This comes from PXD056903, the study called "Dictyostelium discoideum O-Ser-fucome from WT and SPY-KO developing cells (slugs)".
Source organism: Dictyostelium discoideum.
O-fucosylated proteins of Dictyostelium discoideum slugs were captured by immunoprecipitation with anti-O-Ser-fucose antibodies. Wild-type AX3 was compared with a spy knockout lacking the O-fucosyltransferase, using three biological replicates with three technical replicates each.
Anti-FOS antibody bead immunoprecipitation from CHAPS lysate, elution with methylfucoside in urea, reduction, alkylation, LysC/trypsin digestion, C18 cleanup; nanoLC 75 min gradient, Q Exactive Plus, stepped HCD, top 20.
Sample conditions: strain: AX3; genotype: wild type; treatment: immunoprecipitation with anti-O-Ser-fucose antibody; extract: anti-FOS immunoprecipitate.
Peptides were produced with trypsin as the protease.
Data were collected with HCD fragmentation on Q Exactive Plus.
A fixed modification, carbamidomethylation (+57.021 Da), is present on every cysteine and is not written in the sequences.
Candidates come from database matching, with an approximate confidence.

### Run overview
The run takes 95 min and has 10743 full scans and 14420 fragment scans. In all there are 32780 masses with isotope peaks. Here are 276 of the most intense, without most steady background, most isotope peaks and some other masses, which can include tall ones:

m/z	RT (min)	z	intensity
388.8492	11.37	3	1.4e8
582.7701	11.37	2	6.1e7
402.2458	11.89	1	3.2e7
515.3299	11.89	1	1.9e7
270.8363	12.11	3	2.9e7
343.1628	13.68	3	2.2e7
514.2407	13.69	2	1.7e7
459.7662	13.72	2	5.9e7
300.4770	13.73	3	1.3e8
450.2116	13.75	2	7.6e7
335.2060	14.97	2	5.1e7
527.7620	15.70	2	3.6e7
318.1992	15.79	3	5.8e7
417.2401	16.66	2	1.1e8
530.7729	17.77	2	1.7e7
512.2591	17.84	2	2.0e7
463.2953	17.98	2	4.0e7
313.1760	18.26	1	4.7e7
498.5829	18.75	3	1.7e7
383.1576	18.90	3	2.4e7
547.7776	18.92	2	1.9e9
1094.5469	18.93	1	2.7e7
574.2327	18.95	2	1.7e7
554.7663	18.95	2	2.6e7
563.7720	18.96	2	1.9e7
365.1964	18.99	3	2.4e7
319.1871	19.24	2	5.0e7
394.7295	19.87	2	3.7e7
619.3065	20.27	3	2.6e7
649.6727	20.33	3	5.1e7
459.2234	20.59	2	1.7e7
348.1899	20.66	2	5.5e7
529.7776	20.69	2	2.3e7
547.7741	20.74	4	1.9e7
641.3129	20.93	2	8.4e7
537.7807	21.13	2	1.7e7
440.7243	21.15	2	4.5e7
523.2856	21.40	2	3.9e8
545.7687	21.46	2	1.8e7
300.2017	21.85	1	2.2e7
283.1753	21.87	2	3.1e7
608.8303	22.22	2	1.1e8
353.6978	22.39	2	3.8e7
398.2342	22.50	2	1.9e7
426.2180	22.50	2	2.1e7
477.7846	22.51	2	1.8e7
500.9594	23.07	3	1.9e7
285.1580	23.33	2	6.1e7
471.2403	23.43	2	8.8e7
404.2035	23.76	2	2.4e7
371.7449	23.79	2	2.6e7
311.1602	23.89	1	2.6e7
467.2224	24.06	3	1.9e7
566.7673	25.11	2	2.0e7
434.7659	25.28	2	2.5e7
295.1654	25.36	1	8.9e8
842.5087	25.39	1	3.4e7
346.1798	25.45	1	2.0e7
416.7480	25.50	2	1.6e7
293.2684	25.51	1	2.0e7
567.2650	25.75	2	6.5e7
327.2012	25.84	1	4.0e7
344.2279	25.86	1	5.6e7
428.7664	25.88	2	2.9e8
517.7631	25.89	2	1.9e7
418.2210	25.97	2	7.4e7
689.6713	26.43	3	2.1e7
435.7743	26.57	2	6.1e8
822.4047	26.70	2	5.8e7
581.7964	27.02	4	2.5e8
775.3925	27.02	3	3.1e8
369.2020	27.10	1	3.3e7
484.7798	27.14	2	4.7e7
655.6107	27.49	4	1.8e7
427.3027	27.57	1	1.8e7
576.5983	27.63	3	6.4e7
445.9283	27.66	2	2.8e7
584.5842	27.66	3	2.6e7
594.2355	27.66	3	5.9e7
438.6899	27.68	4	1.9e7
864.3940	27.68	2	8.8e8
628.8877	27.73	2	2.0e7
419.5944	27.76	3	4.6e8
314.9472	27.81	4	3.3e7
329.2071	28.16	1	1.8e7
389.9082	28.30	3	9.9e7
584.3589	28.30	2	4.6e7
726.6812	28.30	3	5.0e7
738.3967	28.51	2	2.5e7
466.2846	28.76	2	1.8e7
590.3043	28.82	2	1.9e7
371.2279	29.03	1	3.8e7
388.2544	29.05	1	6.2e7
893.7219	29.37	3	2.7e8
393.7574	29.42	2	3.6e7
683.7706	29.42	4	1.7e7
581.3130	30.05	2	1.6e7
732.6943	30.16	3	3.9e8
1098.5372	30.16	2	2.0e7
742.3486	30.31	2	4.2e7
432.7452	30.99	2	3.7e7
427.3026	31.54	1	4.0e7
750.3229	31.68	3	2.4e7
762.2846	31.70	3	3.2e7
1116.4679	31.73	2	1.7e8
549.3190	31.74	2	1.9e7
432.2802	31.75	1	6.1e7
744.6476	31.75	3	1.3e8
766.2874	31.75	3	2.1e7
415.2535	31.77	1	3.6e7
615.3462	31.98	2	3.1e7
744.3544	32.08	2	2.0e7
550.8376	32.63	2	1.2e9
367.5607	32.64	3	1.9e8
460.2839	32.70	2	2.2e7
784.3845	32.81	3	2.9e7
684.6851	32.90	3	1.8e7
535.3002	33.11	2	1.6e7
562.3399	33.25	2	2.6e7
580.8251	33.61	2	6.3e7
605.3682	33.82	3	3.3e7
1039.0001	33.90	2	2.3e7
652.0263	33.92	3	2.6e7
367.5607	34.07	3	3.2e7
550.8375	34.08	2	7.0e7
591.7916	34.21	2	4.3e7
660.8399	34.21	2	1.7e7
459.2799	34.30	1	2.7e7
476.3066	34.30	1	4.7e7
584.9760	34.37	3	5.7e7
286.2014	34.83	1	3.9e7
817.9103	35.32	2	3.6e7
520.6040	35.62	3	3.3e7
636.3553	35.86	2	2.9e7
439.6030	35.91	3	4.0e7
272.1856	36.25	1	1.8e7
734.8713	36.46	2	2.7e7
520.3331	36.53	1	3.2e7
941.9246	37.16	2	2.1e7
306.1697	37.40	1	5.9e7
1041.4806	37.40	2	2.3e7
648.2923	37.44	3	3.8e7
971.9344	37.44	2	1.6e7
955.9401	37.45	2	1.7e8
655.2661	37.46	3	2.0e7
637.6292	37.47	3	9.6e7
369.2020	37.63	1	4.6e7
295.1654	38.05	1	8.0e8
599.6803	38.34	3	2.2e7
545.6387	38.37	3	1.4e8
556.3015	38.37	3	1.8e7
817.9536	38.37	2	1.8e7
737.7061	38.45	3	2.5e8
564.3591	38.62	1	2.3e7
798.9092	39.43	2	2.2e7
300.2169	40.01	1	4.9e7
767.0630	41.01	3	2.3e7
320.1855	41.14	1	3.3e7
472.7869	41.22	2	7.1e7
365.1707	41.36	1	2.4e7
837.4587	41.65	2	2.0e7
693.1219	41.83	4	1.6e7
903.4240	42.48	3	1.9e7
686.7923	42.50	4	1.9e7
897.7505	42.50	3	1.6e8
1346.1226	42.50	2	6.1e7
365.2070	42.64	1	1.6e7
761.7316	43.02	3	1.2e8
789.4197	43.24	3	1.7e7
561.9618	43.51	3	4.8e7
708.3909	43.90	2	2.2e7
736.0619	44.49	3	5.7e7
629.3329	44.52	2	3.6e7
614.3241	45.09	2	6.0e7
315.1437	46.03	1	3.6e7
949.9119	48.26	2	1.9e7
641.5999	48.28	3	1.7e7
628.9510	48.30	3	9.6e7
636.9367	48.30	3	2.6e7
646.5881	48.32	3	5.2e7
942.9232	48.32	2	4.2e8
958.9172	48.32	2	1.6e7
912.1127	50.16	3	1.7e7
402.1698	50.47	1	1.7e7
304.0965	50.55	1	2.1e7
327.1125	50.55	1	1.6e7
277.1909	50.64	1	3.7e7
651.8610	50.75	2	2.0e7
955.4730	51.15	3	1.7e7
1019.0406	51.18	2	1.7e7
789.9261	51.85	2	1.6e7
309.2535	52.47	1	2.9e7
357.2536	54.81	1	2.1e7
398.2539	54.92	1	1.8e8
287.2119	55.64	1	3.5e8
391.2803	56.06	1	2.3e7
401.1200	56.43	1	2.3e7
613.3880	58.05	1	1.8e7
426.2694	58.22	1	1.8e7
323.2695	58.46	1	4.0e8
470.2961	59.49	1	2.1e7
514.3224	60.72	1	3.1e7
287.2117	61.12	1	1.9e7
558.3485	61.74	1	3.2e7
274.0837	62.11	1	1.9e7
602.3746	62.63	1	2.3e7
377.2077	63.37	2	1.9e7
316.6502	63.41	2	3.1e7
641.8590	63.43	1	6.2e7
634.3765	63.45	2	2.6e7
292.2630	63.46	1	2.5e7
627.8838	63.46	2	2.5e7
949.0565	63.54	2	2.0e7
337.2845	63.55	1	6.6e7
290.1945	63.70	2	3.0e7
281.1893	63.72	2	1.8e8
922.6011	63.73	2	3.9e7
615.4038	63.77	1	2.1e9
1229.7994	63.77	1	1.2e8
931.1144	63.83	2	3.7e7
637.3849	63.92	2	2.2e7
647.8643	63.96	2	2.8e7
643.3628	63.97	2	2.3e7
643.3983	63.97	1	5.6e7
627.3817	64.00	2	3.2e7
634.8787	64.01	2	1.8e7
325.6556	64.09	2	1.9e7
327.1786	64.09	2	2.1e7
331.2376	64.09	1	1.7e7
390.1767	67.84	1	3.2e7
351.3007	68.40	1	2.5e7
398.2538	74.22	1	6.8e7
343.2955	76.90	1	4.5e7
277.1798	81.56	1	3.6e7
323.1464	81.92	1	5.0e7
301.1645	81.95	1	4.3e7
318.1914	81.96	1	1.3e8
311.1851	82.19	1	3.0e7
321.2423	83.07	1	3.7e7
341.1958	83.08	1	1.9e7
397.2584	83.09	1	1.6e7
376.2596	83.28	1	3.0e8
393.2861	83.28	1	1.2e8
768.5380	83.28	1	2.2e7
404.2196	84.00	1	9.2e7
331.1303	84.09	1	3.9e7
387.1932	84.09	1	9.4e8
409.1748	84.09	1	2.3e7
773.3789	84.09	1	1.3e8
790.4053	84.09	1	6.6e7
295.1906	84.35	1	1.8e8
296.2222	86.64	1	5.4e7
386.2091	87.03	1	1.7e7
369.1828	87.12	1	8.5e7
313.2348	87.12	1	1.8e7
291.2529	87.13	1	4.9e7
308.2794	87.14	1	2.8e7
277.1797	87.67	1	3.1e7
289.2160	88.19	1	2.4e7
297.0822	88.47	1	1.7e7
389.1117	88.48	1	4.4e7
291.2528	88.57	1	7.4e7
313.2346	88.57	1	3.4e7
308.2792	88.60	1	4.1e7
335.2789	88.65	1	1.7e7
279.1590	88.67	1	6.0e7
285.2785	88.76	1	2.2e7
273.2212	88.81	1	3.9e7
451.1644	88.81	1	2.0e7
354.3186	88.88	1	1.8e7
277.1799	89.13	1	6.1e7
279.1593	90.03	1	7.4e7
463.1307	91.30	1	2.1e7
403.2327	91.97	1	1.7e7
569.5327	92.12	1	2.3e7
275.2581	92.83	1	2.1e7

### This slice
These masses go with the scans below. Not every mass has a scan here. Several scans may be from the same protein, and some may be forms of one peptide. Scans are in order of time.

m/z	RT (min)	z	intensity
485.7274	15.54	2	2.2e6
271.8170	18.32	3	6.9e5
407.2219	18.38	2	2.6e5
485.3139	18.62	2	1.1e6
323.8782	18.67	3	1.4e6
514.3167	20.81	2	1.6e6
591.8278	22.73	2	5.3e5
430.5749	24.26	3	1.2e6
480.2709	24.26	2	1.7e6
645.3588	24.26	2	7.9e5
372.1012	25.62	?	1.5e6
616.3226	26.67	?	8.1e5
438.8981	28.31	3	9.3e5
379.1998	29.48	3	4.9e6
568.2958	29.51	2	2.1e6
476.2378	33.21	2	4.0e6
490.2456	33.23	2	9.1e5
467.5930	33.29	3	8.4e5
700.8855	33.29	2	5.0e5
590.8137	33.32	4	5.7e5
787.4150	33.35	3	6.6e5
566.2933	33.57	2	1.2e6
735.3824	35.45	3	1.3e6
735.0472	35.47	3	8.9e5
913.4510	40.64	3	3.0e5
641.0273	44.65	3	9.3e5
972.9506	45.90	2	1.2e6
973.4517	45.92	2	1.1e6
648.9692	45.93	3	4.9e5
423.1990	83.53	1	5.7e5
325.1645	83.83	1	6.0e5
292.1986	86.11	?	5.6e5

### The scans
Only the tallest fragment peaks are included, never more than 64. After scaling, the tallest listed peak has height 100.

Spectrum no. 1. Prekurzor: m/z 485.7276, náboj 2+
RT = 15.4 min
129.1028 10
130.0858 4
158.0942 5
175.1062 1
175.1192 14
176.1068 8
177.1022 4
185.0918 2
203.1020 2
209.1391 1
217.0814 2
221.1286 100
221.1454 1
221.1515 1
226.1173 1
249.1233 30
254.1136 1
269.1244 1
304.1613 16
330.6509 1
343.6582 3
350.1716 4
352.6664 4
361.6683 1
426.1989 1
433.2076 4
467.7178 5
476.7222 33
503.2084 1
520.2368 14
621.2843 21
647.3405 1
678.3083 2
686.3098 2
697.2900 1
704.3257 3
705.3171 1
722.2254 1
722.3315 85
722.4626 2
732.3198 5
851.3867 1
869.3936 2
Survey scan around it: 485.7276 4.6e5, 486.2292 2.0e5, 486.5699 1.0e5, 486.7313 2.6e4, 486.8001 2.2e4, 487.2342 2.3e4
Marked peaks:
175.1192  y(1) +R
304.1613  y(2) +E
433.2076  y(3) +E
520.2368  y(4) +S
621.2843  y(5) +T
722.3315  y(6) +T
361.6683  y(6)^2+
869.3936  y(7) +F
249.1233  b(2) +TF
350.1716  b(3) +T
158.0942  y(1)-NH3
503.2084  y(4)-NH3
704.3257  y(6)-H2O
352.6664  y(6)-H2O^2+
851.3867  y(7)-H2O
426.1989  y(7)-H2O^2+
221.1286  a(2)
476.7222  precursor-H2O^2+
175.1062  int(TT-CO)
185.0918  int(TT-H2O)
203.1020  int(TT)
217.0814  int(SE)
Potential peptides:
#1 TFTTSEER (firm, 99%)
Source protein: Nuclear pore complex protein nup54 (nup54, Q55BX5)

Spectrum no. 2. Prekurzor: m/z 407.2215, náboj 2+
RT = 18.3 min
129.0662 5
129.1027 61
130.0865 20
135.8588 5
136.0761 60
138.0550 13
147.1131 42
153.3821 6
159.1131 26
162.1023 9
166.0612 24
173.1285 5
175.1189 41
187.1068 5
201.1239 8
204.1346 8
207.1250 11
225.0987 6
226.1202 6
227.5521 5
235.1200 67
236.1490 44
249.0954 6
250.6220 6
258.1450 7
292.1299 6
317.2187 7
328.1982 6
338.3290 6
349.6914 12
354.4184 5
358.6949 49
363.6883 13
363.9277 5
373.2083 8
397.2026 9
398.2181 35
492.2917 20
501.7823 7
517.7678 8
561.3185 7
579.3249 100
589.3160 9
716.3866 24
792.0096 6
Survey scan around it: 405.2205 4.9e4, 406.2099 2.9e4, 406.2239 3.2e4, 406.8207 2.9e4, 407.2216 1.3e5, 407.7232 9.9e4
Marked peaks:
175.1189  y(1) +R
492.2917  y(4) +FGL
579.3249  y(5) +S
716.3866  y(6) +H
358.6949  y(6)^2+
235.1200  b(2) +PH
328.1982  y(3)-NH3
561.3185  y(5)-H2O
349.6914  y(6)-H2O^2+
207.1250  a(2)
398.2181  precursor-H2O^2+
225.0987  int(HS)
292.1299  int(SFG)
Potential peptides:
#1 PHSFGLR (good, 90%)
Source protein: Large ribosomal subunit protein eL21 (rpl21, Q54X53)

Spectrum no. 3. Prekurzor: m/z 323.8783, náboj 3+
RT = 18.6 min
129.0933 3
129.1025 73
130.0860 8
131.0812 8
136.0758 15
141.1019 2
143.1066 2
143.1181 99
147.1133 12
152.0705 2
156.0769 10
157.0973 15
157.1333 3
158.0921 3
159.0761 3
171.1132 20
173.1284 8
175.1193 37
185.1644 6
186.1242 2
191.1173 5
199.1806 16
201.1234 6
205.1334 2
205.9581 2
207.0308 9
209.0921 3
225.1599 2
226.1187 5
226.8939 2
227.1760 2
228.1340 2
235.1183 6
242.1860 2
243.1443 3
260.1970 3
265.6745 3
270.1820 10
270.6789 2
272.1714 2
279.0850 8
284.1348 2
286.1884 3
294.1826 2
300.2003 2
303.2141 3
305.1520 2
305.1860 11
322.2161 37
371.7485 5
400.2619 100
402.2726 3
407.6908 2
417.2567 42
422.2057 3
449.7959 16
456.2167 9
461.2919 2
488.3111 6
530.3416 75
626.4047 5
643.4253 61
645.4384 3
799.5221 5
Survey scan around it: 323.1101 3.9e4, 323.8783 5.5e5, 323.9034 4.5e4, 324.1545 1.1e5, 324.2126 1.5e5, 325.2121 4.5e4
Marked peaks:
175.1193  y(1) +R
303.2141  y(2) +K
417.2567  y(3) +N
530.3416  y(4) +I
265.6745  y(4)^2+
643.4253  y(5) +I
322.2161  y(5)^2+
371.7485  y(6)^2+ +V
799.5221  y(7) +G
400.2619  y(7)^2+
449.7959  y(8)^2+ +V
300.2003  y(8)^3+
171.1132  b(2) +AV
228.1340  b(3) +G
158.0921  y(1)-NH3
286.1884  y(2)-NH3
626.4047  y(5)-NH3
143.1181  a(2)
129.1025  int(VG-CO)
157.0973  int(VG)
199.1806  int(II-CO)
227.1760  int(II)
243.1443  int(NK)
270.1820  int(GVI)
Potential peptides:
#1 AVGVIINKR (firm, 99%)
Source protein: Large ribosomal subunit protein eL21 (rpl21, Q54X53)

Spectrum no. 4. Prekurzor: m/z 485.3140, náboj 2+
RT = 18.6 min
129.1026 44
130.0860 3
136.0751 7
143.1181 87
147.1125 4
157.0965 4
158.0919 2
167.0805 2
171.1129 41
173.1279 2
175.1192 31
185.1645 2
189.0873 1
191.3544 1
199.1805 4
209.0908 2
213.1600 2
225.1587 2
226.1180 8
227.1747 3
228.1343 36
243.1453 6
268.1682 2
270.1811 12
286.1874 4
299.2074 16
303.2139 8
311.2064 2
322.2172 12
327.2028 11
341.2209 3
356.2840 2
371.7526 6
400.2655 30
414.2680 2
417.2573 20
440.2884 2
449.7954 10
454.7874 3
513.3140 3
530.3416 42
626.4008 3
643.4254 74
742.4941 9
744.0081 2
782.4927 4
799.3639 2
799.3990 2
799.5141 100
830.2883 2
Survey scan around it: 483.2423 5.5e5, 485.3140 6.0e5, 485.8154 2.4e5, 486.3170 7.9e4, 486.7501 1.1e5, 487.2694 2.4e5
The same neutral mass as scan 3, in a different charge state and at about the same time. Shared peaks include that scan's y(3), y(4), y(5), y(5)^2+, y(6)^2+, y(7), y(7)^2+ and y(8)^2+.
Marked peaks:
175.1192  y(1) +R
303.2139  y(2) +K
417.2573  y(3) +N
530.3416  y(4) +I
643.4254  y(5) +I
322.2172  y(5)^2+
742.4941  y(6) +V
371.7526  y(6)^2+
799.5141  y(7) +G
400.2655  y(7)^2+
449.7954  y(8)^2+ +V
171.1129  b(2) +AV
228.1343  b(3) +G
327.2028  b(4) +V
440.2884  b(5) +I
158.0919  y(1)-NH3
286.1874  y(2)-NH3
513.3140  y(4)-NH3
626.4008  y(5)-NH3
782.4927  y(7)-NH3
143.1181  a(2)
299.2074  a(4)
129.1026  int(VG-CO)
157.0965  int(VG)
185.1645  int(VI-CO)
199.1805  int(II-CO)
213.1600  int(VI)
227.1747  int(II)
243.1453  int(NK)
270.1811  int(GVI)
341.2209  int(IIN)
Potential peptides:
#1 AVGVIINKR (firm, 99%)
Source protein: Large ribosomal subunit protein eL21 (rpl21, Q54X53)

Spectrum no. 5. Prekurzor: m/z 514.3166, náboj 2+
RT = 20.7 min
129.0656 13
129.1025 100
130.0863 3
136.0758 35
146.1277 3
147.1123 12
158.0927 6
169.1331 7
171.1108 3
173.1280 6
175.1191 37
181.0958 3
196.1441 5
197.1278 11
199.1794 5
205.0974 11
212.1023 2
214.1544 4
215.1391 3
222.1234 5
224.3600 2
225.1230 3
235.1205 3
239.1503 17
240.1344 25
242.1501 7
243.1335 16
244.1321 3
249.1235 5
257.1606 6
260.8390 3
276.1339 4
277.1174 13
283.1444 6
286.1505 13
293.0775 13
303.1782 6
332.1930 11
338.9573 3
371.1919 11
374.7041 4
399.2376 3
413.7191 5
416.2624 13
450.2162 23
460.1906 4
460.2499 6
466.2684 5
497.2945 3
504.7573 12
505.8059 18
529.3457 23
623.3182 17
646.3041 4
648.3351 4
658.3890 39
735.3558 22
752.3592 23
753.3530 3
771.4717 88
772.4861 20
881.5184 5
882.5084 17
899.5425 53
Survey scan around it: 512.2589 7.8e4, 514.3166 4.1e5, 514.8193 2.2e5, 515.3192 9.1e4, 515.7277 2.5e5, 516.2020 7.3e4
Marked peaks:
175.1191  y(1) +R
303.1782  y(2) +Q
416.2624  y(3) +I
529.3457  y(4) +L
658.3890  y(5) +E
771.4717  y(6) +I
257.1606  b(2) +KQ
158.0927  y(1)-NH3
286.1505  y(2)-NH3
399.2376  y(3)-NH3
881.5184  y(7)-H2O
882.5084  y(7)-NH3
239.1503  b(2)-H2O
240.1344  b(2)-NH3
505.8059  precursor-NH3^2+
214.1544  int(QI-CO)
215.1391  int(IE-CO)
225.1230  int(IE-H2O)
242.1501  int(QI)
243.1335  int(IE)
371.1919  int(QIE)
Potential peptides:
#1 KQIELIQR (firm, 99%)
Source protein: Nuclear pore complex protein nup54 (nup54, Q55BX5)

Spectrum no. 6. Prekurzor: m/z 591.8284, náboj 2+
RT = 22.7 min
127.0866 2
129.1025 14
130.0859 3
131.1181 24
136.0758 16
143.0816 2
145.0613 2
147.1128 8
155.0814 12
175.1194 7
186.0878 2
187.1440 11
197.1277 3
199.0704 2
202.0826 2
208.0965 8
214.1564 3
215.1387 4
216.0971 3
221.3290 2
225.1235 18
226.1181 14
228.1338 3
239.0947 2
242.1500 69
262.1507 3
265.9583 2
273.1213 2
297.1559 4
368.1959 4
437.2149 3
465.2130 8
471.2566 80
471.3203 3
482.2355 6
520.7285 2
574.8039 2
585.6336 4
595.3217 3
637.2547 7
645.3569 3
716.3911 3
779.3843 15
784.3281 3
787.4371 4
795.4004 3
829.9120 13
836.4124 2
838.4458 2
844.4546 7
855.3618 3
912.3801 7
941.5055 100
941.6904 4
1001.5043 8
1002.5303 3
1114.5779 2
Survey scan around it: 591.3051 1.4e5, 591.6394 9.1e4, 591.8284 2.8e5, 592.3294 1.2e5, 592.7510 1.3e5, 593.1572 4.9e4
Marked peaks:
147.1128  y(1) +K
645.3569  y(6)
716.3911  y(7) +A
787.4371  y(8) +A
844.4546  y(9) +G
941.5055  y(10) +P
471.2566  y(10)^2+
242.1500  b(2) +LQ
129.1025  y(1)-H2O
130.0859  y(1)-NH3
225.1235  b(2)-NH3
214.1564  a(2)
127.0866  int(PG-CO)
143.0816  int(AA)
155.0814  int(PG)
186.0878  int(AN)
226.1181  int(QP)
228.1338  int(NI)
297.1559  int(PGAA)
368.1959  int(PGAAA)
482.2355  int(PGAAAN)
Potential peptides:
#1 LQPGAAANIAEK (firm, 99%)
Source protein: Profilin-2 (proB, P26200)

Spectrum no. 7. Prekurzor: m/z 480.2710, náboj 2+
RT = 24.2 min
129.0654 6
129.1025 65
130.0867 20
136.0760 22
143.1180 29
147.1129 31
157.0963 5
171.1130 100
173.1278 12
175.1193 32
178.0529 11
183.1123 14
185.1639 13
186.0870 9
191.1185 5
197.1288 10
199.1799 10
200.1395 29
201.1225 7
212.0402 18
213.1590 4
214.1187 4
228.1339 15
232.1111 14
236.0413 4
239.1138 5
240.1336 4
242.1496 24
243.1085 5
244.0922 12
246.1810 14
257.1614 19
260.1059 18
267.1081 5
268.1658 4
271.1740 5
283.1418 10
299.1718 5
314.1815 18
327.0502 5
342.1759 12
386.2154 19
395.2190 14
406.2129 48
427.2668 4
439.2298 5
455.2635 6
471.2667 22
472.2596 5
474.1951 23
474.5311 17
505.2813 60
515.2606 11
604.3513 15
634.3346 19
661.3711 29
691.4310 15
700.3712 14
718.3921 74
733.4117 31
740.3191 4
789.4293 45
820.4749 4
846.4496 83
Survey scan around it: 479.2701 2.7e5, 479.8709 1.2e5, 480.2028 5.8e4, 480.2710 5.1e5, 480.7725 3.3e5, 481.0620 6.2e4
Marked peaks:
147.1129  y(1) +K
246.1810  y(2) +V
406.2129  y(3) +C
505.2813  y(4) +V
604.3513  y(5) +V
661.3711  y(6) +G
718.3921  y(7) +G
789.4293  y(8) +A
395.2190  y(8)^2+
846.4496  y(9) +G
171.1130  b(2) +LG
242.1496  b(3) +A
299.1718  b(4) +G
455.2635  b(6) +GV
129.1025  y(1)-H2O
130.0867  y(1)-NH3
143.1180  a(2)
427.2668  a(6)
471.2667  precursor-H2O^2+
129.0654  int(GA)
157.0963  int(GV)
186.0870  int(GAG)
214.1187  int(GGV)
232.1111  int(VC-CO)
243.1085  int(GAGG)
260.1059  int(VC)
Potential peptides:
#1 LGAGGVVCVK (firm, 99%)
Source protein: Profilin-2 (proB, P26200)

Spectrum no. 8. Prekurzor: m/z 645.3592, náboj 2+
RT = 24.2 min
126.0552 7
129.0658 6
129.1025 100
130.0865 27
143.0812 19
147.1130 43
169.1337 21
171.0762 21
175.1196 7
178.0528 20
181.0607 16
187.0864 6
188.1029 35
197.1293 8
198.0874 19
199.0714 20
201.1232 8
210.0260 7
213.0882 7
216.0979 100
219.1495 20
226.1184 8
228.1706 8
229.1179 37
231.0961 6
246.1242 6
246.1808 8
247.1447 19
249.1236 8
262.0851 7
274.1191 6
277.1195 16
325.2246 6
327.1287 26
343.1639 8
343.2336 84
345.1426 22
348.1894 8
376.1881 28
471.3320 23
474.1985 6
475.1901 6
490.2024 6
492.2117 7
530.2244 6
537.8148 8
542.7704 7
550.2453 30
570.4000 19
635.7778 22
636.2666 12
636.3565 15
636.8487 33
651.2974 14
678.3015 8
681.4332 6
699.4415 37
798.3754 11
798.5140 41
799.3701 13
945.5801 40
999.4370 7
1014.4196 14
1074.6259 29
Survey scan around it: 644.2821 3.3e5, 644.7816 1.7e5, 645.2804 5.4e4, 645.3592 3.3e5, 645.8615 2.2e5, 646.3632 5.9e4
Marked peaks:
147.1130  y(1) +K
246.1808  y(2) +V
343.2336  y(3) +P
471.3320  y(4) +K
570.4000  y(5) +V
699.4415  y(6) +E
798.5140  y(7) +V
945.5801  y(8) +F
1074.6259  y(9) +E
537.8148  y(9)^2+
216.0979  b(2) +NT
345.1426  b(3) +E
492.2117  b(4) +F
129.1025  y(1)-H2O
130.0865  y(1)-NH3
228.1706  y(2)-H2O
325.2246  y(3)-H2O
681.4332  y(6)-H2O
198.0874  b(2)-H2O
199.0714  b(2)-NH3
327.1287  b(3)-H2O
474.1985  b(4)-H2O
475.1901  b(4)-NH3
188.1029  a(2)
636.3565  precursor-H2O^2+
636.8487  precursor-NH3^2+
169.1337  int(PV-CO)
197.1293  int(PV)
213.0882  int(TE-H2O)
219.1495  int(FV-CO)
231.0961  int(TE)
247.1447  int(FV)
249.1236  int(EF-CO)
277.1195  int(EF)
376.1881  int(EFV)
Potential peptides:
#1 NTEFVEVKPVK (firm, 99%)
Source protein: Large ribosomal subunit protein eL21 (rpl21, Q54X53)
Apparently also in the isolation window: LDNM(+15.99)FTSDSNK, charge 2, m/z 644.28; its peaks: b(2) 229.1179, b(3) 343.1639, y(3) 348.1894, y(5) 550.2453, y(6) 651.2974

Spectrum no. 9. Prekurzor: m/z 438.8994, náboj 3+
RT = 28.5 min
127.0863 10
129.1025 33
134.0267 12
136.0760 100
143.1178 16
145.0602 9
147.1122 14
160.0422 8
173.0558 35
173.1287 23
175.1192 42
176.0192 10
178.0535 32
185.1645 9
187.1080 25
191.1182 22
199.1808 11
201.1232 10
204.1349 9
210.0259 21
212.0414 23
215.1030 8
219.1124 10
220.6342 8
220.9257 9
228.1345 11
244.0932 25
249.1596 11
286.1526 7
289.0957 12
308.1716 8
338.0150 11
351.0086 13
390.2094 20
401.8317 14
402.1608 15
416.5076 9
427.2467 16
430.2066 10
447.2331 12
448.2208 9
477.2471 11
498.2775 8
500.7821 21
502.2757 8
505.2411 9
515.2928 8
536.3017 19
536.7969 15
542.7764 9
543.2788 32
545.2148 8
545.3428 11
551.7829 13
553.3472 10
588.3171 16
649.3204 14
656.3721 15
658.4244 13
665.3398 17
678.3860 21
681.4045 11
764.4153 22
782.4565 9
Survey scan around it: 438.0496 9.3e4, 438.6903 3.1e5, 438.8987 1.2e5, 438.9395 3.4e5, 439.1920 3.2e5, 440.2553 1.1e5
Marked peaks:
147.1122  y(1) +K
204.1349  y(2) +G
681.4045  y(7)
782.4565  y(8) +T
427.2467  y(9)^2+ +A
500.7821  y(10)^2+ +F
536.3017  y(11)^2+ +A
173.0558  b(2) +DG
244.0932  b(3) +A
129.1025  y(1)-H2O
187.1080  y(2)-NH3
145.0602  a(2)
Potential peptides:
#1 DGAAFATGIHVAGK (firm, 99%)
Source protein: Profilin-2 (proB, P26200)

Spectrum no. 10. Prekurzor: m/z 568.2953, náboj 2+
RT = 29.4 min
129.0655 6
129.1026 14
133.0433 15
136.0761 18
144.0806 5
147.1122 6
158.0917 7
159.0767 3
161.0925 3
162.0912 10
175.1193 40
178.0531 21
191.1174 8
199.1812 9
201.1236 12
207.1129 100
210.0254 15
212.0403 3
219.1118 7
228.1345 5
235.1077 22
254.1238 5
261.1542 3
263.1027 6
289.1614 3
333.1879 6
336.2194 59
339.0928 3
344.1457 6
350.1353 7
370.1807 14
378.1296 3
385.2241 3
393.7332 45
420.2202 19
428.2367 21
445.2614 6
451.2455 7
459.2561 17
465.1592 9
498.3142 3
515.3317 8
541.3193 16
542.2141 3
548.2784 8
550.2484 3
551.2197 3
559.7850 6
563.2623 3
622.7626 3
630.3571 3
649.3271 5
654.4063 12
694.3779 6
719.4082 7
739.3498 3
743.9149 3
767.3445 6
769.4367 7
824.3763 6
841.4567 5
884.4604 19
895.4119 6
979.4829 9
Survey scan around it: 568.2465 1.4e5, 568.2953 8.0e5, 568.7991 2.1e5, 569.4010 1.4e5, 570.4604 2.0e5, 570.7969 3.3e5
Marked peaks:
175.1193  y(1) +R
445.2614  y(3) +NR
336.2194  y(5)^2+ +LI
393.7332  y(6)^2+ +D
451.2455  y(7)^2+ +D
235.1077  b(2) +SF
350.1353  b(3) +D
465.1592  b(4) +D
158.0917  y(1)-NH3
428.2367  y(3)-NH3
541.3193  y(4)-NH3
654.4063  y(5)-NH3
769.4367  y(6)-NH3
385.2241  y(6)-NH3^2+
884.4604  y(7)-NH3
207.1129  a(2)
559.7850  precursor-NH3^2+
228.1345  int(IN)
263.1027  int(FD)
344.1457  int(DDL)
378.1296  int(FDD)
Potential peptides:
#1 SFDDLINRR (good, 95%)
Source protein: Nuclear pore complex protein nup54 (nup54, Q55BX5)

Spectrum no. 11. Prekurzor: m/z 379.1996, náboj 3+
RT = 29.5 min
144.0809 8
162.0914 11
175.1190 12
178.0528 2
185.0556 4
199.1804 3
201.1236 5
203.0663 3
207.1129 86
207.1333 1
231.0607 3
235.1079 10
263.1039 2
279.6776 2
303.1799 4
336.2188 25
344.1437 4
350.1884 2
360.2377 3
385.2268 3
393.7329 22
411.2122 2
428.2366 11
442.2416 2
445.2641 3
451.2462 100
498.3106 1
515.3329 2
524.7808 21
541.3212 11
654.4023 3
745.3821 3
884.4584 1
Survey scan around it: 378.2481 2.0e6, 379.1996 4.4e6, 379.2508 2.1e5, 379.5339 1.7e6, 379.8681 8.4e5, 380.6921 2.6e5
Same neutral mass as scan 10, in a different charge state and at about the same time. Shared peaks include that scan's b(2), y(1), y(3), y(5)^2+, y(6)^2+ and y(7)^2+.
Marked peaks:
175.1190  y(1) +R
445.2641  y(3) +NR
279.6776  y(4)^2+ +I
336.2188  y(5)^2+ +L
393.7329  y(6)^2+ +D
451.2462  y(7)^2+ +D
524.7808  y(8)^2+ +F
350.1884  y(8)^3+
235.1079  b(2) +SF
428.2366  y(3)-NH3
541.3212  y(4)-NH3
654.4023  y(5)-NH3
884.4584  y(7)-NH3
442.2416  y(7)-H2O^2+
207.1129  a(2)
203.0663  int(DD-CO)
231.0607  int(DD)
263.1039  int(FD)
344.1437  int(DDL)
Potential peptides:
#1 SFDDLINRR (firm, 99%)
Source protein: Nuclear pore complex protein nup54 (nup54, Q55BX5)

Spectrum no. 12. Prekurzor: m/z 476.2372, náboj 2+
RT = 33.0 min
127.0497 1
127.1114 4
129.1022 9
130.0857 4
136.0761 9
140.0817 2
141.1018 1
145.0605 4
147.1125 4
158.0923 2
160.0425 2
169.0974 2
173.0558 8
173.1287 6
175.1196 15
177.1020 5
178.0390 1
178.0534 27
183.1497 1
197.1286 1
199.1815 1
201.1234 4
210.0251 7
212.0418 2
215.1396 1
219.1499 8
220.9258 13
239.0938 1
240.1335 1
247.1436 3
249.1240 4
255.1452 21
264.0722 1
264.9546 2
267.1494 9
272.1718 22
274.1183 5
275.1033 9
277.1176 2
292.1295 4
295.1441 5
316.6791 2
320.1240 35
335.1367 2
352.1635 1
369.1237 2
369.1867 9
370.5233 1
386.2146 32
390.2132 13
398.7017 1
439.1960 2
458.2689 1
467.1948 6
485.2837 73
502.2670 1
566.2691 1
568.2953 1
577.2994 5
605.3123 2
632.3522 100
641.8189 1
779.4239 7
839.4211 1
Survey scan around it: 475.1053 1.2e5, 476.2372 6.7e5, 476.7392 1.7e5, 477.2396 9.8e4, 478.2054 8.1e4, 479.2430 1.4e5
Marked peaks:
175.1196  y(1) +R
272.1718  y(2) +P
386.2146  y(3) +N
485.2837  y(4) +V
632.3522  y(5) +F
316.6791  y(5)^2+
779.4239  y(6) +F
390.2132  y(6)^2+
173.0558  b(2) +DG
320.1240  b(3) +F
467.1948  b(4) +F
158.0923  y(1)-NH3
255.1452  y(2)-NH3
369.1867  y(3)-NH3
145.0605  a(2)
292.1295  a(3)
439.1960  a(4)
219.1499  int(FV-CO)
247.1436  int(FV)
267.1494  int(FF-CO)
295.1441  int(FF)
352.1635  int(GFF)
Potential peptides:
#1 DGFFVNPR (firm, 99%)
Source protein: Large ribosomal subunit protein eL21 (rpl21, Q54X53)

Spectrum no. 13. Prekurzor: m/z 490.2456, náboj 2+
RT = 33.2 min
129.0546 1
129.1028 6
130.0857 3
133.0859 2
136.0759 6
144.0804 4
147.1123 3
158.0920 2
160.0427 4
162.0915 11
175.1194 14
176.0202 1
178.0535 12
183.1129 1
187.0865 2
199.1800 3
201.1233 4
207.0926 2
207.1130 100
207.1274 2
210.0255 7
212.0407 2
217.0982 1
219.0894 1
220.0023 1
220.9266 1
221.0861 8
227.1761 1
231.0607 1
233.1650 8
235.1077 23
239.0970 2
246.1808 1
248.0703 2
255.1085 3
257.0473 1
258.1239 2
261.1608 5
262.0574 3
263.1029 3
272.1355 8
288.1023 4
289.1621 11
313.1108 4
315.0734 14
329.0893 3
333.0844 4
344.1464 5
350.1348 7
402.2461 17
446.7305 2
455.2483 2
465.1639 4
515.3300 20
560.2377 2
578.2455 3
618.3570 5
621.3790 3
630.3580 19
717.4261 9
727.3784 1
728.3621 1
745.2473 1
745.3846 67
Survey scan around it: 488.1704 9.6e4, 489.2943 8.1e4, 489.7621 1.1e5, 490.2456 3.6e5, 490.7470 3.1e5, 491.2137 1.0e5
Compared with scan 10, this peptide measures about 156.10 Da lighter. Shared peaks include that scan's b(2), b(3), b(4) and y(1). Shifted by that mass: that scan's y(3) to 289.1621 (y(2) here).
Marked peaks:
175.1194  y(1) +R
289.1621  y(2) +N
402.2461  y(3) +I
515.3300  y(4) +L
630.3580  y(5) +D
745.3846  y(6) +D
446.7305  y(7)^2+ +F
235.1077  b(2) +SF
350.1348  b(3) +D
465.1639  b(4) +D
578.2455  b(5) +L
158.0920  y(1)-NH3
272.1355  y(2)-NH3
727.3784  y(6)-H2O
728.3621  y(6)-NH3
217.0982  b(2)-H2O
560.2377  b(5)-H2O
207.1130  a(2)
199.1800  int(LI-CO)
227.1761  int(LI)
231.0607  int(DD)
263.1029  int(FD)
344.1464  int(DDL)
Potential peptides:
#1 SFDDLINR (firm, 99%)
Source protein: Nuclear pore complex protein nup54 (nup54, Q55BX5)

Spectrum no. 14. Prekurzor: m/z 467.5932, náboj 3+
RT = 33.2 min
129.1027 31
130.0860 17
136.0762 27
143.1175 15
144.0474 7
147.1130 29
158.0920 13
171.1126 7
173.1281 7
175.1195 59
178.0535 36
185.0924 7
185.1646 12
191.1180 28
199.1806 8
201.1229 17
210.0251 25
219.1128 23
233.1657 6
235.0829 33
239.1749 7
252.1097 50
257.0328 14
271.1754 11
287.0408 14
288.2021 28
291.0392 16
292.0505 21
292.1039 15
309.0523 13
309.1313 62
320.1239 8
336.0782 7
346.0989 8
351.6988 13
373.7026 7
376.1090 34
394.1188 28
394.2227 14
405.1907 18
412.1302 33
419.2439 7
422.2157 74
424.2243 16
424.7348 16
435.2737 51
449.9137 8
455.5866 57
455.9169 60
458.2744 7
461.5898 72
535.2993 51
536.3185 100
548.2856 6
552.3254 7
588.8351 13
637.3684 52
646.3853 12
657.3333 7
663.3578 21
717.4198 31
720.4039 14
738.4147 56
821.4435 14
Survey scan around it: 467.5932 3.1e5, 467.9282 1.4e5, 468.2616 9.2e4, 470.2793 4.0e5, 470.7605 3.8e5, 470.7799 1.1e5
Marked peaks:
175.1195  y(1) +R
288.2021  y(2) +L
435.2737  y(3) +F
536.3185  y(4) +T
637.3684  y(5) +T
738.4147  y(6) +T
252.1097  b(2) +NH
309.1313  b(3) +G
422.2157  b(4) +L
535.2993  b(5) +L
663.3578  b(6) +Q
158.0920  y(1)-NH3
271.1754  y(2)-NH3
720.4039  y(6)-H2O
424.7348  y(7)-H2O^2+
235.0829  b(2)-NH3
292.1039  b(3)-NH3
405.1907  b(4)-NH3
373.7026  b(7)-H2O^2+
424.2243  b(8)-H2O^2+
548.2856  b(10)-H2O^2+
394.2227  a(4)
461.5898  precursor-H2O^3+
143.1175  int(GL-CO)
171.1126  int(GL)
Potential peptides:
#1 NHGLLQTTTFLR (firm, 99%)
Source protein: Large ribosomal subunit protein eL21 (rpl21, Q54X53)

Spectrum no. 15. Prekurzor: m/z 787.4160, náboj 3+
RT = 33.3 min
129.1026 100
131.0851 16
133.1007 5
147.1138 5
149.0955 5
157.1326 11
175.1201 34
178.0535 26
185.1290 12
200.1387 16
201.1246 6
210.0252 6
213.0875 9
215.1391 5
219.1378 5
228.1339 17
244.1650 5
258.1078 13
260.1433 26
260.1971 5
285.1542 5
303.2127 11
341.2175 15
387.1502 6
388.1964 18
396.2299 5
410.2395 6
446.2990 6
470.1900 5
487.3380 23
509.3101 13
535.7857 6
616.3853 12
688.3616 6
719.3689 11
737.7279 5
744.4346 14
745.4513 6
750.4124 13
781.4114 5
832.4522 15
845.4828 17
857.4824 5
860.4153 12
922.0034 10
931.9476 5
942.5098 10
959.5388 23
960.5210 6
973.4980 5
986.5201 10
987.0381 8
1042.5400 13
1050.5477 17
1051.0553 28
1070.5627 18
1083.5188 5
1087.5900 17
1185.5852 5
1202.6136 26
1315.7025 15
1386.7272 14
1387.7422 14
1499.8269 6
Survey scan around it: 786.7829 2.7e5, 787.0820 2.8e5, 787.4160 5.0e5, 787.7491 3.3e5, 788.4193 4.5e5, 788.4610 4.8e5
Marked peaks:
175.1201  y(1) +R
303.2127  y(2) +K
487.3380  y(4) +AL
616.3853  y(5) +E
744.4346  y(6) +Q
845.4828  y(7) +T
959.5388  y(8) +N
1087.5900  y(9) +Q
1202.6136  y(10) +D
1315.7025  y(11) +L
1386.7272  y(12) +A
1499.8269  y(13) +I
750.4124  y(13)^2+
857.4824  y(15)^2+ +TI
922.0034  y(16)^2+ +E
986.5201  y(17)^2+ +E
1050.5477  y(18)^2+ +Q
260.1433  b(2) +MK
388.1964  b(3) +Q
860.4153  b(7)
973.4980  b(8) +I
200.1387  y(3)-NH3^2+
942.5098  y(8)-NH3
1070.5627  y(9)-NH3
535.7857  y(9)-NH3^2+
1185.5852  y(10)-NH3
781.4114  precursor-NH3^3+
157.1326  int(IA-CO)
185.1290  int(IA)
215.1391  int(TI)
258.1078  int(QE)
387.1502  int(QEE)
1051.0553  y(18)^2+ iso1
1387.7422  y(12) iso1
Potential peptides:
#1 MKQEETIIALDQNTQEALKR with an M+1 precursor (firm, 99%)
Source protein: Nuclear pore complex protein nup54 (nup54, Q55BX5)

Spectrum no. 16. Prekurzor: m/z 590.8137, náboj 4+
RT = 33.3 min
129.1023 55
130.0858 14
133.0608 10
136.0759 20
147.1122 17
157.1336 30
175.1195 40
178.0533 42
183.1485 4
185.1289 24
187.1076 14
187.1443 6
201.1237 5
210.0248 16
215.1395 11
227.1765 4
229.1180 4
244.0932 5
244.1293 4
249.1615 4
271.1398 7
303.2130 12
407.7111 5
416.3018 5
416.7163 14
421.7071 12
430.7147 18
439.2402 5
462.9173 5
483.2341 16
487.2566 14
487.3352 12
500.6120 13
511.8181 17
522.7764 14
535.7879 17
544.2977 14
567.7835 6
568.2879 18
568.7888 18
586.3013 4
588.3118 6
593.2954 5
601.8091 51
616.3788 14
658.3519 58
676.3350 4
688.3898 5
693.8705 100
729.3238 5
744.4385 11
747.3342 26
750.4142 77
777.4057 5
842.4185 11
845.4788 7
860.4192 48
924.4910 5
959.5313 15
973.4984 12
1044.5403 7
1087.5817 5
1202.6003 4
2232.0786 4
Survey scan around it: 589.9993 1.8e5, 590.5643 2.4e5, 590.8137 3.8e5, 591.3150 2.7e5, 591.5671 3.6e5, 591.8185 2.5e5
Marked peaks:
175.1195  y(1) +R
303.2130  y(2) +K
416.3018  y(3) +L
487.3352  y(4) +A
616.3788  y(5) +E
744.4385  y(6) +Q
845.4788  y(7) +T
959.5313  y(8) +N
1087.5817  y(9) +Q
544.2977  y(9)^2+
1202.6003  y(10) +D
601.8091  y(10)^2+
658.3519  y(11)^2+ +L
439.2402  y(11)^3+
693.8705  y(12)^2+ +A
462.9173  y(12)^3+
750.4142  y(13)^2+ +I
500.6120  y(13)^3+
747.3342  b(6)
860.4192  b(7) +I
430.7147  b(7)^2+
973.4984  b(8) +I
487.2566  b(8)^2+
1044.5403  b(9) +A
522.7764  b(9)^2+
535.7879  y(9)-NH3^2+
593.2954  y(10)-NH3^2+
729.3238  b(6)-H2O
842.4185  b(7)-H2O
421.7071  b(7)-H2O^2+
586.3013  precursor-NH3^4+
157.1336  int(IA-CO)
185.1289  int(IA)
187.1443  int(TI-CO)
201.1237  int(LD-CO)
215.1395  int(TI)
227.1765  int(II)
229.1180  int(LD)
244.0932  int(DQ)
Potential peptides:
#1 MKQEETIIALDQNTQEALKR with an M+1 precursor (firm, 98%)
Source protein: Nuclear pore complex protein nup54 (nup54, Q55BX5)

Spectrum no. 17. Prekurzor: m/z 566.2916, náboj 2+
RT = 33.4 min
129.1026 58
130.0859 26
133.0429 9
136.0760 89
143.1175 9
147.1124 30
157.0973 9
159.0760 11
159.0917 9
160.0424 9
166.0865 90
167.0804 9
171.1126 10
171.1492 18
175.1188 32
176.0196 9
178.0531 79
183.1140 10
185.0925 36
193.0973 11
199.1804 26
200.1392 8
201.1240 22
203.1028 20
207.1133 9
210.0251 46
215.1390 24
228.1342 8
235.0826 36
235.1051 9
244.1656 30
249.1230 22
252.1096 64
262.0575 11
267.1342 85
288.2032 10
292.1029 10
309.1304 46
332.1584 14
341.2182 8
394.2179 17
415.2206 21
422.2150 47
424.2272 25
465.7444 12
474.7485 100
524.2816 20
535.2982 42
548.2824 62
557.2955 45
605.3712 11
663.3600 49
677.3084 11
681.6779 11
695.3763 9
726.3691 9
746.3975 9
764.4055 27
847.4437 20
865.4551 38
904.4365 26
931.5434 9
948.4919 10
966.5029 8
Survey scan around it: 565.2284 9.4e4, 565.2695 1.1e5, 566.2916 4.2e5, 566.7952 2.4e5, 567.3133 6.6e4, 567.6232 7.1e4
Relative to scan 14, the neutral mass is about 269.19 Da lighter. The peaks in common include that scan's b(2), b(3), b(4), b(5) and b(6). Moved by the same mass: scan 14's y(3) to 166.0865 (y(1) here), y(4) to 267.1342 (y(2) here).
Marked peaks:
166.0865  y(1) +F
267.1342  y(2) +T
252.1096  b(2) +NH
309.1304  b(3) +G
422.2150  b(4) +L
535.2982  b(5) +L
663.3600  b(6) +Q
764.4055  b(7) +T
865.4551  b(8) +T
966.5029  b(9) +T
249.1230  y(2)-H2O
235.0826  b(2)-NH3
292.1029  b(3)-NH3
746.3975  b(7)-H2O
847.4437  b(8)-H2O
424.2272  b(8)-H2O^2+
948.4919  b(9)-H2O
474.7485  b(9)-H2O^2+
394.2179  a(4)
143.1175  int(GL-CO)
171.1126  int(GL)
185.0925  int(TT-H2O)
203.1028  int(TT)
Potential peptides:
#1 NHGLLQTTTF (firm, 99%)
Source protein: Large ribosomal subunit protein eL21 (rpl21, Q54X53)

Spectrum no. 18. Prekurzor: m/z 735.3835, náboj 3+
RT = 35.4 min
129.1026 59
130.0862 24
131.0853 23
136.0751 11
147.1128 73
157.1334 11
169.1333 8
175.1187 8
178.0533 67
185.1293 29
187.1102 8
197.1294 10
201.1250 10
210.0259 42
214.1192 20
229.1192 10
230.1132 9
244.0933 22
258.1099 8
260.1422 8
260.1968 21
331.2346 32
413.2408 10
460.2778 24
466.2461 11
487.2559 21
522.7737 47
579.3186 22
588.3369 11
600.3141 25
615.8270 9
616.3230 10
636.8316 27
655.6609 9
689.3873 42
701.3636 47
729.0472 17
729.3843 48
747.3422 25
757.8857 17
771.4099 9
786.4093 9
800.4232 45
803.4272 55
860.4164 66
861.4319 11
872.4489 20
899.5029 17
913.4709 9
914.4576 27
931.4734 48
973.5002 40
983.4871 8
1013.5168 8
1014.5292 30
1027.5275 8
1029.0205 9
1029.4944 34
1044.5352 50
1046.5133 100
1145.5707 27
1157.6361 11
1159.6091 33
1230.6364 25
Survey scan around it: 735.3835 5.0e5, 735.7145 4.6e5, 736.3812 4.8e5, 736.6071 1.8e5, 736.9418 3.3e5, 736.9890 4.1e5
Marked peaks:
147.1128  y(1) +K
260.1968  y(2) +L
331.2346  y(3) +A
460.2778  y(4) +E
588.3369  y(5) +Q
689.3873  y(6) +T
803.4272  y(7) +N
931.4734  y(8) +Q
466.2461  y(8)^2+
1046.5133  y(9) +D
1159.6091  y(10) +L
1230.6364  y(11) +A
615.8270  y(11)^2+
260.1422  b(2) +MK
747.3422  b(6)
860.4164  b(7) +I
973.5002  b(8) +I
487.2559  b(8)^2+
1044.5352  b(9) +A
522.7737  b(9)^2+
1157.6361  b(10) +L
579.3186  b(10)^2+
636.8316  b(11)^2+ +D
757.8857  b(13)^2+ +QN
872.4489  b(15)^2+ +TQ
1029.0205  b(18)^2+ +EAL
129.1026  y(1)-H2O
130.0862  y(1)-NH3
786.4093  y(7)-NH3
913.4709  y(8)-H2O
914.4576  y(8)-NH3
1029.4944  y(9)-NH3
1027.5275  b(9)-NH3
729.0472  precursor-H2O^3+
729.3843  precursor-NH3^3+
157.1334  int(IA-CO)
185.1293  int(IA)
201.1250  int(LD-CO)
229.1192  int(LD)
230.1132  int(TQ)
244.0933  int(DQ)
258.1099  int(QE)
413.2408  int(IALD)
616.3230  y(11)^2+ iso1
Potential peptides:
#1 MKQEETIIALDQNTQEALK with an M+1 precursor (firm, 99%)
Source protein: Nuclear pore complex protein nup54 (nup54, Q55BX5)

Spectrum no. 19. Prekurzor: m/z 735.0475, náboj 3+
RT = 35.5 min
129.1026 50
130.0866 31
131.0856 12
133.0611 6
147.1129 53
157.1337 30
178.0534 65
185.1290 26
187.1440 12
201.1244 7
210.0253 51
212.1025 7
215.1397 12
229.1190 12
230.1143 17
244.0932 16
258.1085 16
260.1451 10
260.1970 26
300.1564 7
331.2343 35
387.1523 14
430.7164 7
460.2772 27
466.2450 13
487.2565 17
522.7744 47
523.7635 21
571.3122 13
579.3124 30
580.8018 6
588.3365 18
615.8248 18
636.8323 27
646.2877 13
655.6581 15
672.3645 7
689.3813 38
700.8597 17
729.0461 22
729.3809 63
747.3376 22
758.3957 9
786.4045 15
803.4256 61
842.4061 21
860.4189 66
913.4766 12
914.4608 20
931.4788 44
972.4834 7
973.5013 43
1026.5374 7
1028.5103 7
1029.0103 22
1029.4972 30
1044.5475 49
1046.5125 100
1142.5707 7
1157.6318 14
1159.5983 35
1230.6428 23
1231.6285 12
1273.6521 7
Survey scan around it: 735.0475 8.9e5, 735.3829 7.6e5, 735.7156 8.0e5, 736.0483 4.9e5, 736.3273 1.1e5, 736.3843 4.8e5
Marked peaks:
147.1129  y(1) +K
260.1970  y(2) +L
331.2343  y(3) +A
460.2772  y(4) +E
588.3365  y(5) +Q
689.3813  y(6) +T
803.4256  y(7) +N
931.4788  y(8) +Q
466.2450  y(8)^2+
1046.5125  y(9) +D
523.7635  y(9)^2+
1159.5983  y(10) +L
1230.6428  y(11) +A
615.8248  y(11)^2+
672.3645  y(12)^2+ +I
260.1451  b(2) +MK
646.2877  b(5) +QEE
747.3376  b(6) +T
860.4189  b(7) +I
430.7164  b(7)^2+
973.5013  b(8) +I
487.2565  b(8)^2+
1044.5475  b(9) +A
522.7744  b(9)^2+
1157.6318  b(10) +L
579.3124  b(10)^2+
636.8323  b(11)^2+ +D
700.8597  b(12)^2+ +Q
972.4834  b(17)^2+
1029.0103  b(18)^2+ +L
129.1026  y(1)-H2O
130.0866  y(1)-NH3
571.3122  y(5)-NH3
786.4045  y(7)-NH3
913.4766  y(8)-H2O
914.4608  y(8)-NH3
1028.5103  y(9)-H2O
1029.4972  y(9)-NH3
1142.5707  y(10)-NH3
842.4061  b(7)-H2O
1026.5374  b(9)-H2O
729.0461  precursor-H2O^3+
729.3809  precursor-NH3^3+
157.1337  int(IA-CO)
185.1290  int(IA)
187.1440  int(TI-CO)
201.1244  int(LD-CO)
212.1025  int(TQ-H2O)
215.1397  int(TI)
229.1190  int(LD)
230.1143  int(TQ)
244.0932  int(DQ)
258.1085  int(QE)
300.1564  int(ALD)
387.1523  int(QEE)
Potential peptides:
#1 MKQEETIIALDQNTQEALK (firm, 99%)
Source protein: Nuclear pore complex protein nup54 (nup54, Q55BX5)

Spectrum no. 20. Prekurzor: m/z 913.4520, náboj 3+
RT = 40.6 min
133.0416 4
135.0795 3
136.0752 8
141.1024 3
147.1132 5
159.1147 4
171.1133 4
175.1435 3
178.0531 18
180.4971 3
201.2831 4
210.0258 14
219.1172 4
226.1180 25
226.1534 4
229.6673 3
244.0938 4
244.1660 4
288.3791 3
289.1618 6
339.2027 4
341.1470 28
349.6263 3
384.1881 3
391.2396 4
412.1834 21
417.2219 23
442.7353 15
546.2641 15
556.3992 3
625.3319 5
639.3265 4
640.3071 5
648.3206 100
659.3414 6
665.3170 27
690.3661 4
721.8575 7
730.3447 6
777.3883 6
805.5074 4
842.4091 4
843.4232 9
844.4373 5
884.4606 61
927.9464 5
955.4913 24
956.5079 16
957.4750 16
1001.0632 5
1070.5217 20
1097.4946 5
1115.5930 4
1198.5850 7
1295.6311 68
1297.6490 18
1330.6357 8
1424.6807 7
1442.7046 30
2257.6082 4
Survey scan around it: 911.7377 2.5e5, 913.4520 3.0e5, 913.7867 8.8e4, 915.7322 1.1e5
Marked peaks: no assignments
Potential peptides: not identified

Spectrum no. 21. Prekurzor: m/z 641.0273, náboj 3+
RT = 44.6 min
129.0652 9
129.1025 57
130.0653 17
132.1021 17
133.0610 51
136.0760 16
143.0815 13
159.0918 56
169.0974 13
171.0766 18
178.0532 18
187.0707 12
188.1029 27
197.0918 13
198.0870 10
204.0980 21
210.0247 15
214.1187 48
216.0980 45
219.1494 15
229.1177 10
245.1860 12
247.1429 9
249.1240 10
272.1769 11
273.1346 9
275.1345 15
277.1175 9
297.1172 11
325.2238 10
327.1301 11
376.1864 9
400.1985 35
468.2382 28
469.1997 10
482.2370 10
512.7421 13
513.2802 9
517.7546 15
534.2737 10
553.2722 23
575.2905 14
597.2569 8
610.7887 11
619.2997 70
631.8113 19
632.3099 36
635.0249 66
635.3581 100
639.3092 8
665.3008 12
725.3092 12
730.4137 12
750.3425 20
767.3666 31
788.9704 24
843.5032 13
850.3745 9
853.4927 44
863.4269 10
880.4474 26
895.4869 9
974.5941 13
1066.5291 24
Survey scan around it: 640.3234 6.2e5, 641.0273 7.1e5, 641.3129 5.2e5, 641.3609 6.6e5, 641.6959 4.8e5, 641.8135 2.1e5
Compared with scan 8, this peptide measures about 631.36 Da heavier. Recurring here: that scan's b(2). Moved by the same mass, divided by the ion's charge: scan 8's y(3) to 974.5941 (y(8) here), y(9)^2+ to 853.4927 (y(14)^2+ here).
Marked peaks:
132.1021  y(1) +L
245.1860  y(2) +L
974.5941  y(8)
788.9704  y(13)^2+
853.4927  y(14)^2+ +E
216.0980  b(2) +NT
895.4869  b(15)^2+
198.0870  b(2)-H2O
327.1301  b(3)-H2O
188.1029  a(2)
635.0249  precursor-H2O^3+
635.3581  precursor-NH3^3+
325.2238  int(VKP)
376.1864  int(EFV)
730.4137  int(PVKYEL)
136.0760  Imm-Y
Potential peptides:
#1 NTEFVEVKPVKYELLL (good, 90%)
Source protein: Large ribosomal subunit protein eL21 (rpl21, Q54X53)

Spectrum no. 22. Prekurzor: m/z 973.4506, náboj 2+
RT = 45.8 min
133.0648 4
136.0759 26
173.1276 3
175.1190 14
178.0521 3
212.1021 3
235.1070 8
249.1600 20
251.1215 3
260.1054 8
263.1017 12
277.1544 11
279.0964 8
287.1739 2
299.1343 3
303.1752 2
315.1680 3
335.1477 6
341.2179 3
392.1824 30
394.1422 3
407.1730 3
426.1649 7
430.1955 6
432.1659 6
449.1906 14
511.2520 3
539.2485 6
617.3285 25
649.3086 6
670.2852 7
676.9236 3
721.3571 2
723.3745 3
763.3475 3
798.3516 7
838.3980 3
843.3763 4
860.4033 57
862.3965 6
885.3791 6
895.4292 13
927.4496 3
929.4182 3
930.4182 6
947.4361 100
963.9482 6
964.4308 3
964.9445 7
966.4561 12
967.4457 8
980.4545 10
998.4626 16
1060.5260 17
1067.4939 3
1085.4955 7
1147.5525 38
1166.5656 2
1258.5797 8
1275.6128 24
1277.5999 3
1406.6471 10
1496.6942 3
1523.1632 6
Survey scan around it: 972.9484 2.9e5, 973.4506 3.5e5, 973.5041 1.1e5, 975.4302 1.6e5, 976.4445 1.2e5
Marked peaks:
175.1190  y(1) +R
335.1477  y(2) +C
449.1906  y(3) +N
649.3086  y(5) +SL
763.3475  y(6) +N
860.4033  y(7) +P
947.4361  y(8) +S
1060.5260  y(9) +I
1147.5525  y(10) +S
1275.6128  y(11) +Q
1406.6471  y(12) +M
277.1544  b(2) +LY
392.1824  b(3) +D
539.2485  b(4) +F
670.2852  b(5) +M
798.3516  b(6) +Q
885.3791  b(7) +S
998.4626  b(8) +I
1085.4955  b(9) +S
1496.6942  b(13)
432.1659  y(3)-NH3
843.3763  y(7)-NH3
929.4182  y(8)-H2O
930.4182  y(8)-NH3
1258.5797  y(11)-NH3
980.4545  b(8)-H2O
1067.4939  b(9)-H2O
249.1600  a(2)
511.2520  a(4)
963.9482  precursor-H2O^2+
964.4308  precursor-NH3^2+
212.1021  int(PN)
235.1070  int(DF-CO)
260.1054  int(MQ)
263.1017  int(DF)
279.0964  int(YD)
299.1343  int(SPN)
315.1680  int(NSL)
394.1422  int(DFM)
407.1730  int(FMQ)
426.1649  int(YDF)
136.0759  Imm-Y
Potential peptides:
#1 LYDFMQSISPNSLNCR with an M+1 precursor (firm, 99%)
Source protein: Nuclear pore complex protein nup54 (nup54, Q55BX5)

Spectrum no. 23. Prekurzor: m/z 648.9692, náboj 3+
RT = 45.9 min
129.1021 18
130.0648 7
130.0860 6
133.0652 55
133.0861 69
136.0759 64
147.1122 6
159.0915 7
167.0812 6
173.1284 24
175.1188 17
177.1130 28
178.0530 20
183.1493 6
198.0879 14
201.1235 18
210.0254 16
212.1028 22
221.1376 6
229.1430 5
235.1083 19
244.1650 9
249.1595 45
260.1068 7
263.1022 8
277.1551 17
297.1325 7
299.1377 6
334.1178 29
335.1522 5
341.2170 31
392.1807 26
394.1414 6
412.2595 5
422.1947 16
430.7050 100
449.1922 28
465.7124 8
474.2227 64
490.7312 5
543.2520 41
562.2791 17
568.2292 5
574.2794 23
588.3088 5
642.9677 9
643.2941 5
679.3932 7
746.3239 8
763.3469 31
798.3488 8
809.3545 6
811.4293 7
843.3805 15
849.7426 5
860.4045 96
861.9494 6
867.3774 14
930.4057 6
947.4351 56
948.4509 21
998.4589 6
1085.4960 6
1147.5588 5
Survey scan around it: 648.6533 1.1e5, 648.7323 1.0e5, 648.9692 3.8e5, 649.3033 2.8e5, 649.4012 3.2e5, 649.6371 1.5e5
Marked peaks:
175.1188  y(1) +R
335.1522  y(2) +C
449.1922  y(3) +N
562.2791  y(4) +L
763.3469  y(6) +NS
860.4045  y(7) +P
430.7050  y(7)^2+
947.4351  y(8) +S
474.2227  y(8)^2+
1147.5588  y(10) +SI
574.2794  y(10)^2+
277.1551  b(2) +LY
392.1807  b(3) +D
798.3488  b(6) +FMQ
998.4589  b(8) +SI
1085.4960  b(9) +S
746.3239  y(6)-NH3
843.3805  y(7)-NH3
422.1947  y(7)-NH3^2+
930.4057  y(8)-NH3
465.7124  y(8)-NH3^2+
867.3774  b(7)-H2O
249.1595  a(2)
642.9677  precursor-H2O^3+
643.2941  precursor-NH3^3+
173.1284  int(SI-CO)
201.1235  int(SI)
212.1028  int(PN)
235.1083  int(DF-CO)
260.1068  int(MQ)
263.1022  int(DF)
394.1414  int(DFM)
136.0759  Imm-Y
Potential peptides:
#1 LYDFMQSISPNSLNCR (firm, 99%)
Source protein: Nuclear pore complex protein nup54 (nup54, Q55BX5)

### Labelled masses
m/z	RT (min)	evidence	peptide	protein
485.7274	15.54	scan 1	TFTTSEER	nup54
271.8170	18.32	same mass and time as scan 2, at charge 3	PHSFGLR	rpl21
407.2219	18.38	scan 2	PHSFGLR	rpl21
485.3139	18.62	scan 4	AVGVIINKR	rpl21
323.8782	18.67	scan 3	AVGVIINKR	rpl21
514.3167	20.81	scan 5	KQIELIQR	nup54
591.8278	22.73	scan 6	LQPGAAANIAEK	proB
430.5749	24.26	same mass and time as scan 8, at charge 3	NTEFVEVKPVK	rpl21
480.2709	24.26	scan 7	LGAGGVVCVK	proB
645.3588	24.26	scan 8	NTEFVEVKPVK	rpl21
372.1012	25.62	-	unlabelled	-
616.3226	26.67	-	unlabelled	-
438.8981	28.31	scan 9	DGAAFATGIHVAGK	proB
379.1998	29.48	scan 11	SFDDLINRR	nup54
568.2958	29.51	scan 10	SFDDLINRR	nup54
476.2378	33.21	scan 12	DGFFVNPR	rpl21
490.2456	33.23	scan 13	SFDDLINR	nup54
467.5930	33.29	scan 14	NHGLLQTTTFLR	rpl21
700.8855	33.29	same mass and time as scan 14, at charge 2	NHGLLQTTTFLR	rpl21
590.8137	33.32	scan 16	MKQEETIIALDQNTQEALKR with an M+1 precursor	nup54
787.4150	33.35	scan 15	MKQEETIIALDQNTQEALKR with an M+1 precursor	nup54
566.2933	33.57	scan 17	NHGLLQTTTF	rpl21
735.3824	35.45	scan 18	MKQEETIIALDQNTQEALK with an M+1 precursor	nup54
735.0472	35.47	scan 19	MKQEETIIALDQNTQEALK	nup54
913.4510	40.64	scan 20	unlabelled	-
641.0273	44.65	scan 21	NTEFVEVKPVKYELLL	rpl21
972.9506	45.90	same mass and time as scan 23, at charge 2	LYDFMQSISPNSLNCR	nup54
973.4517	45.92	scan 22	LYDFMQSISPNSLNCR with an M+1 precursor	nup54
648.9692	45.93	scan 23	LYDFMQSISPNSLNCR	nup54
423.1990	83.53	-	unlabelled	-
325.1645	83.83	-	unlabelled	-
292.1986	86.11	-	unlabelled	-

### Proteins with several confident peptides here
- Scans 1, 5, 10, 11, 13, 15, 16, 18, 19, 22 and 23: 7 peptides of Nuclear pore complex protein nup54 (nup54, Q55BX5). These scans cover residues 204-219, 270-298, 320-327 and 344-351 of its 440 residues.
- Scans 2, 3, 4, 8, 12, 14, 17 and 21: 7 peptides of Large ribosomal subunit protein eL21 (rpl21, Q54X53). These scans cover residues 2-8, 21-32, 71-79 and 137-160 of its 160 residues.
- Scans 6, 7 and 9: 3 peptides of Profilin-2 (proB, P26200). These scans cover residues 51-64, 80-89 and 103-114 of its 124 residues.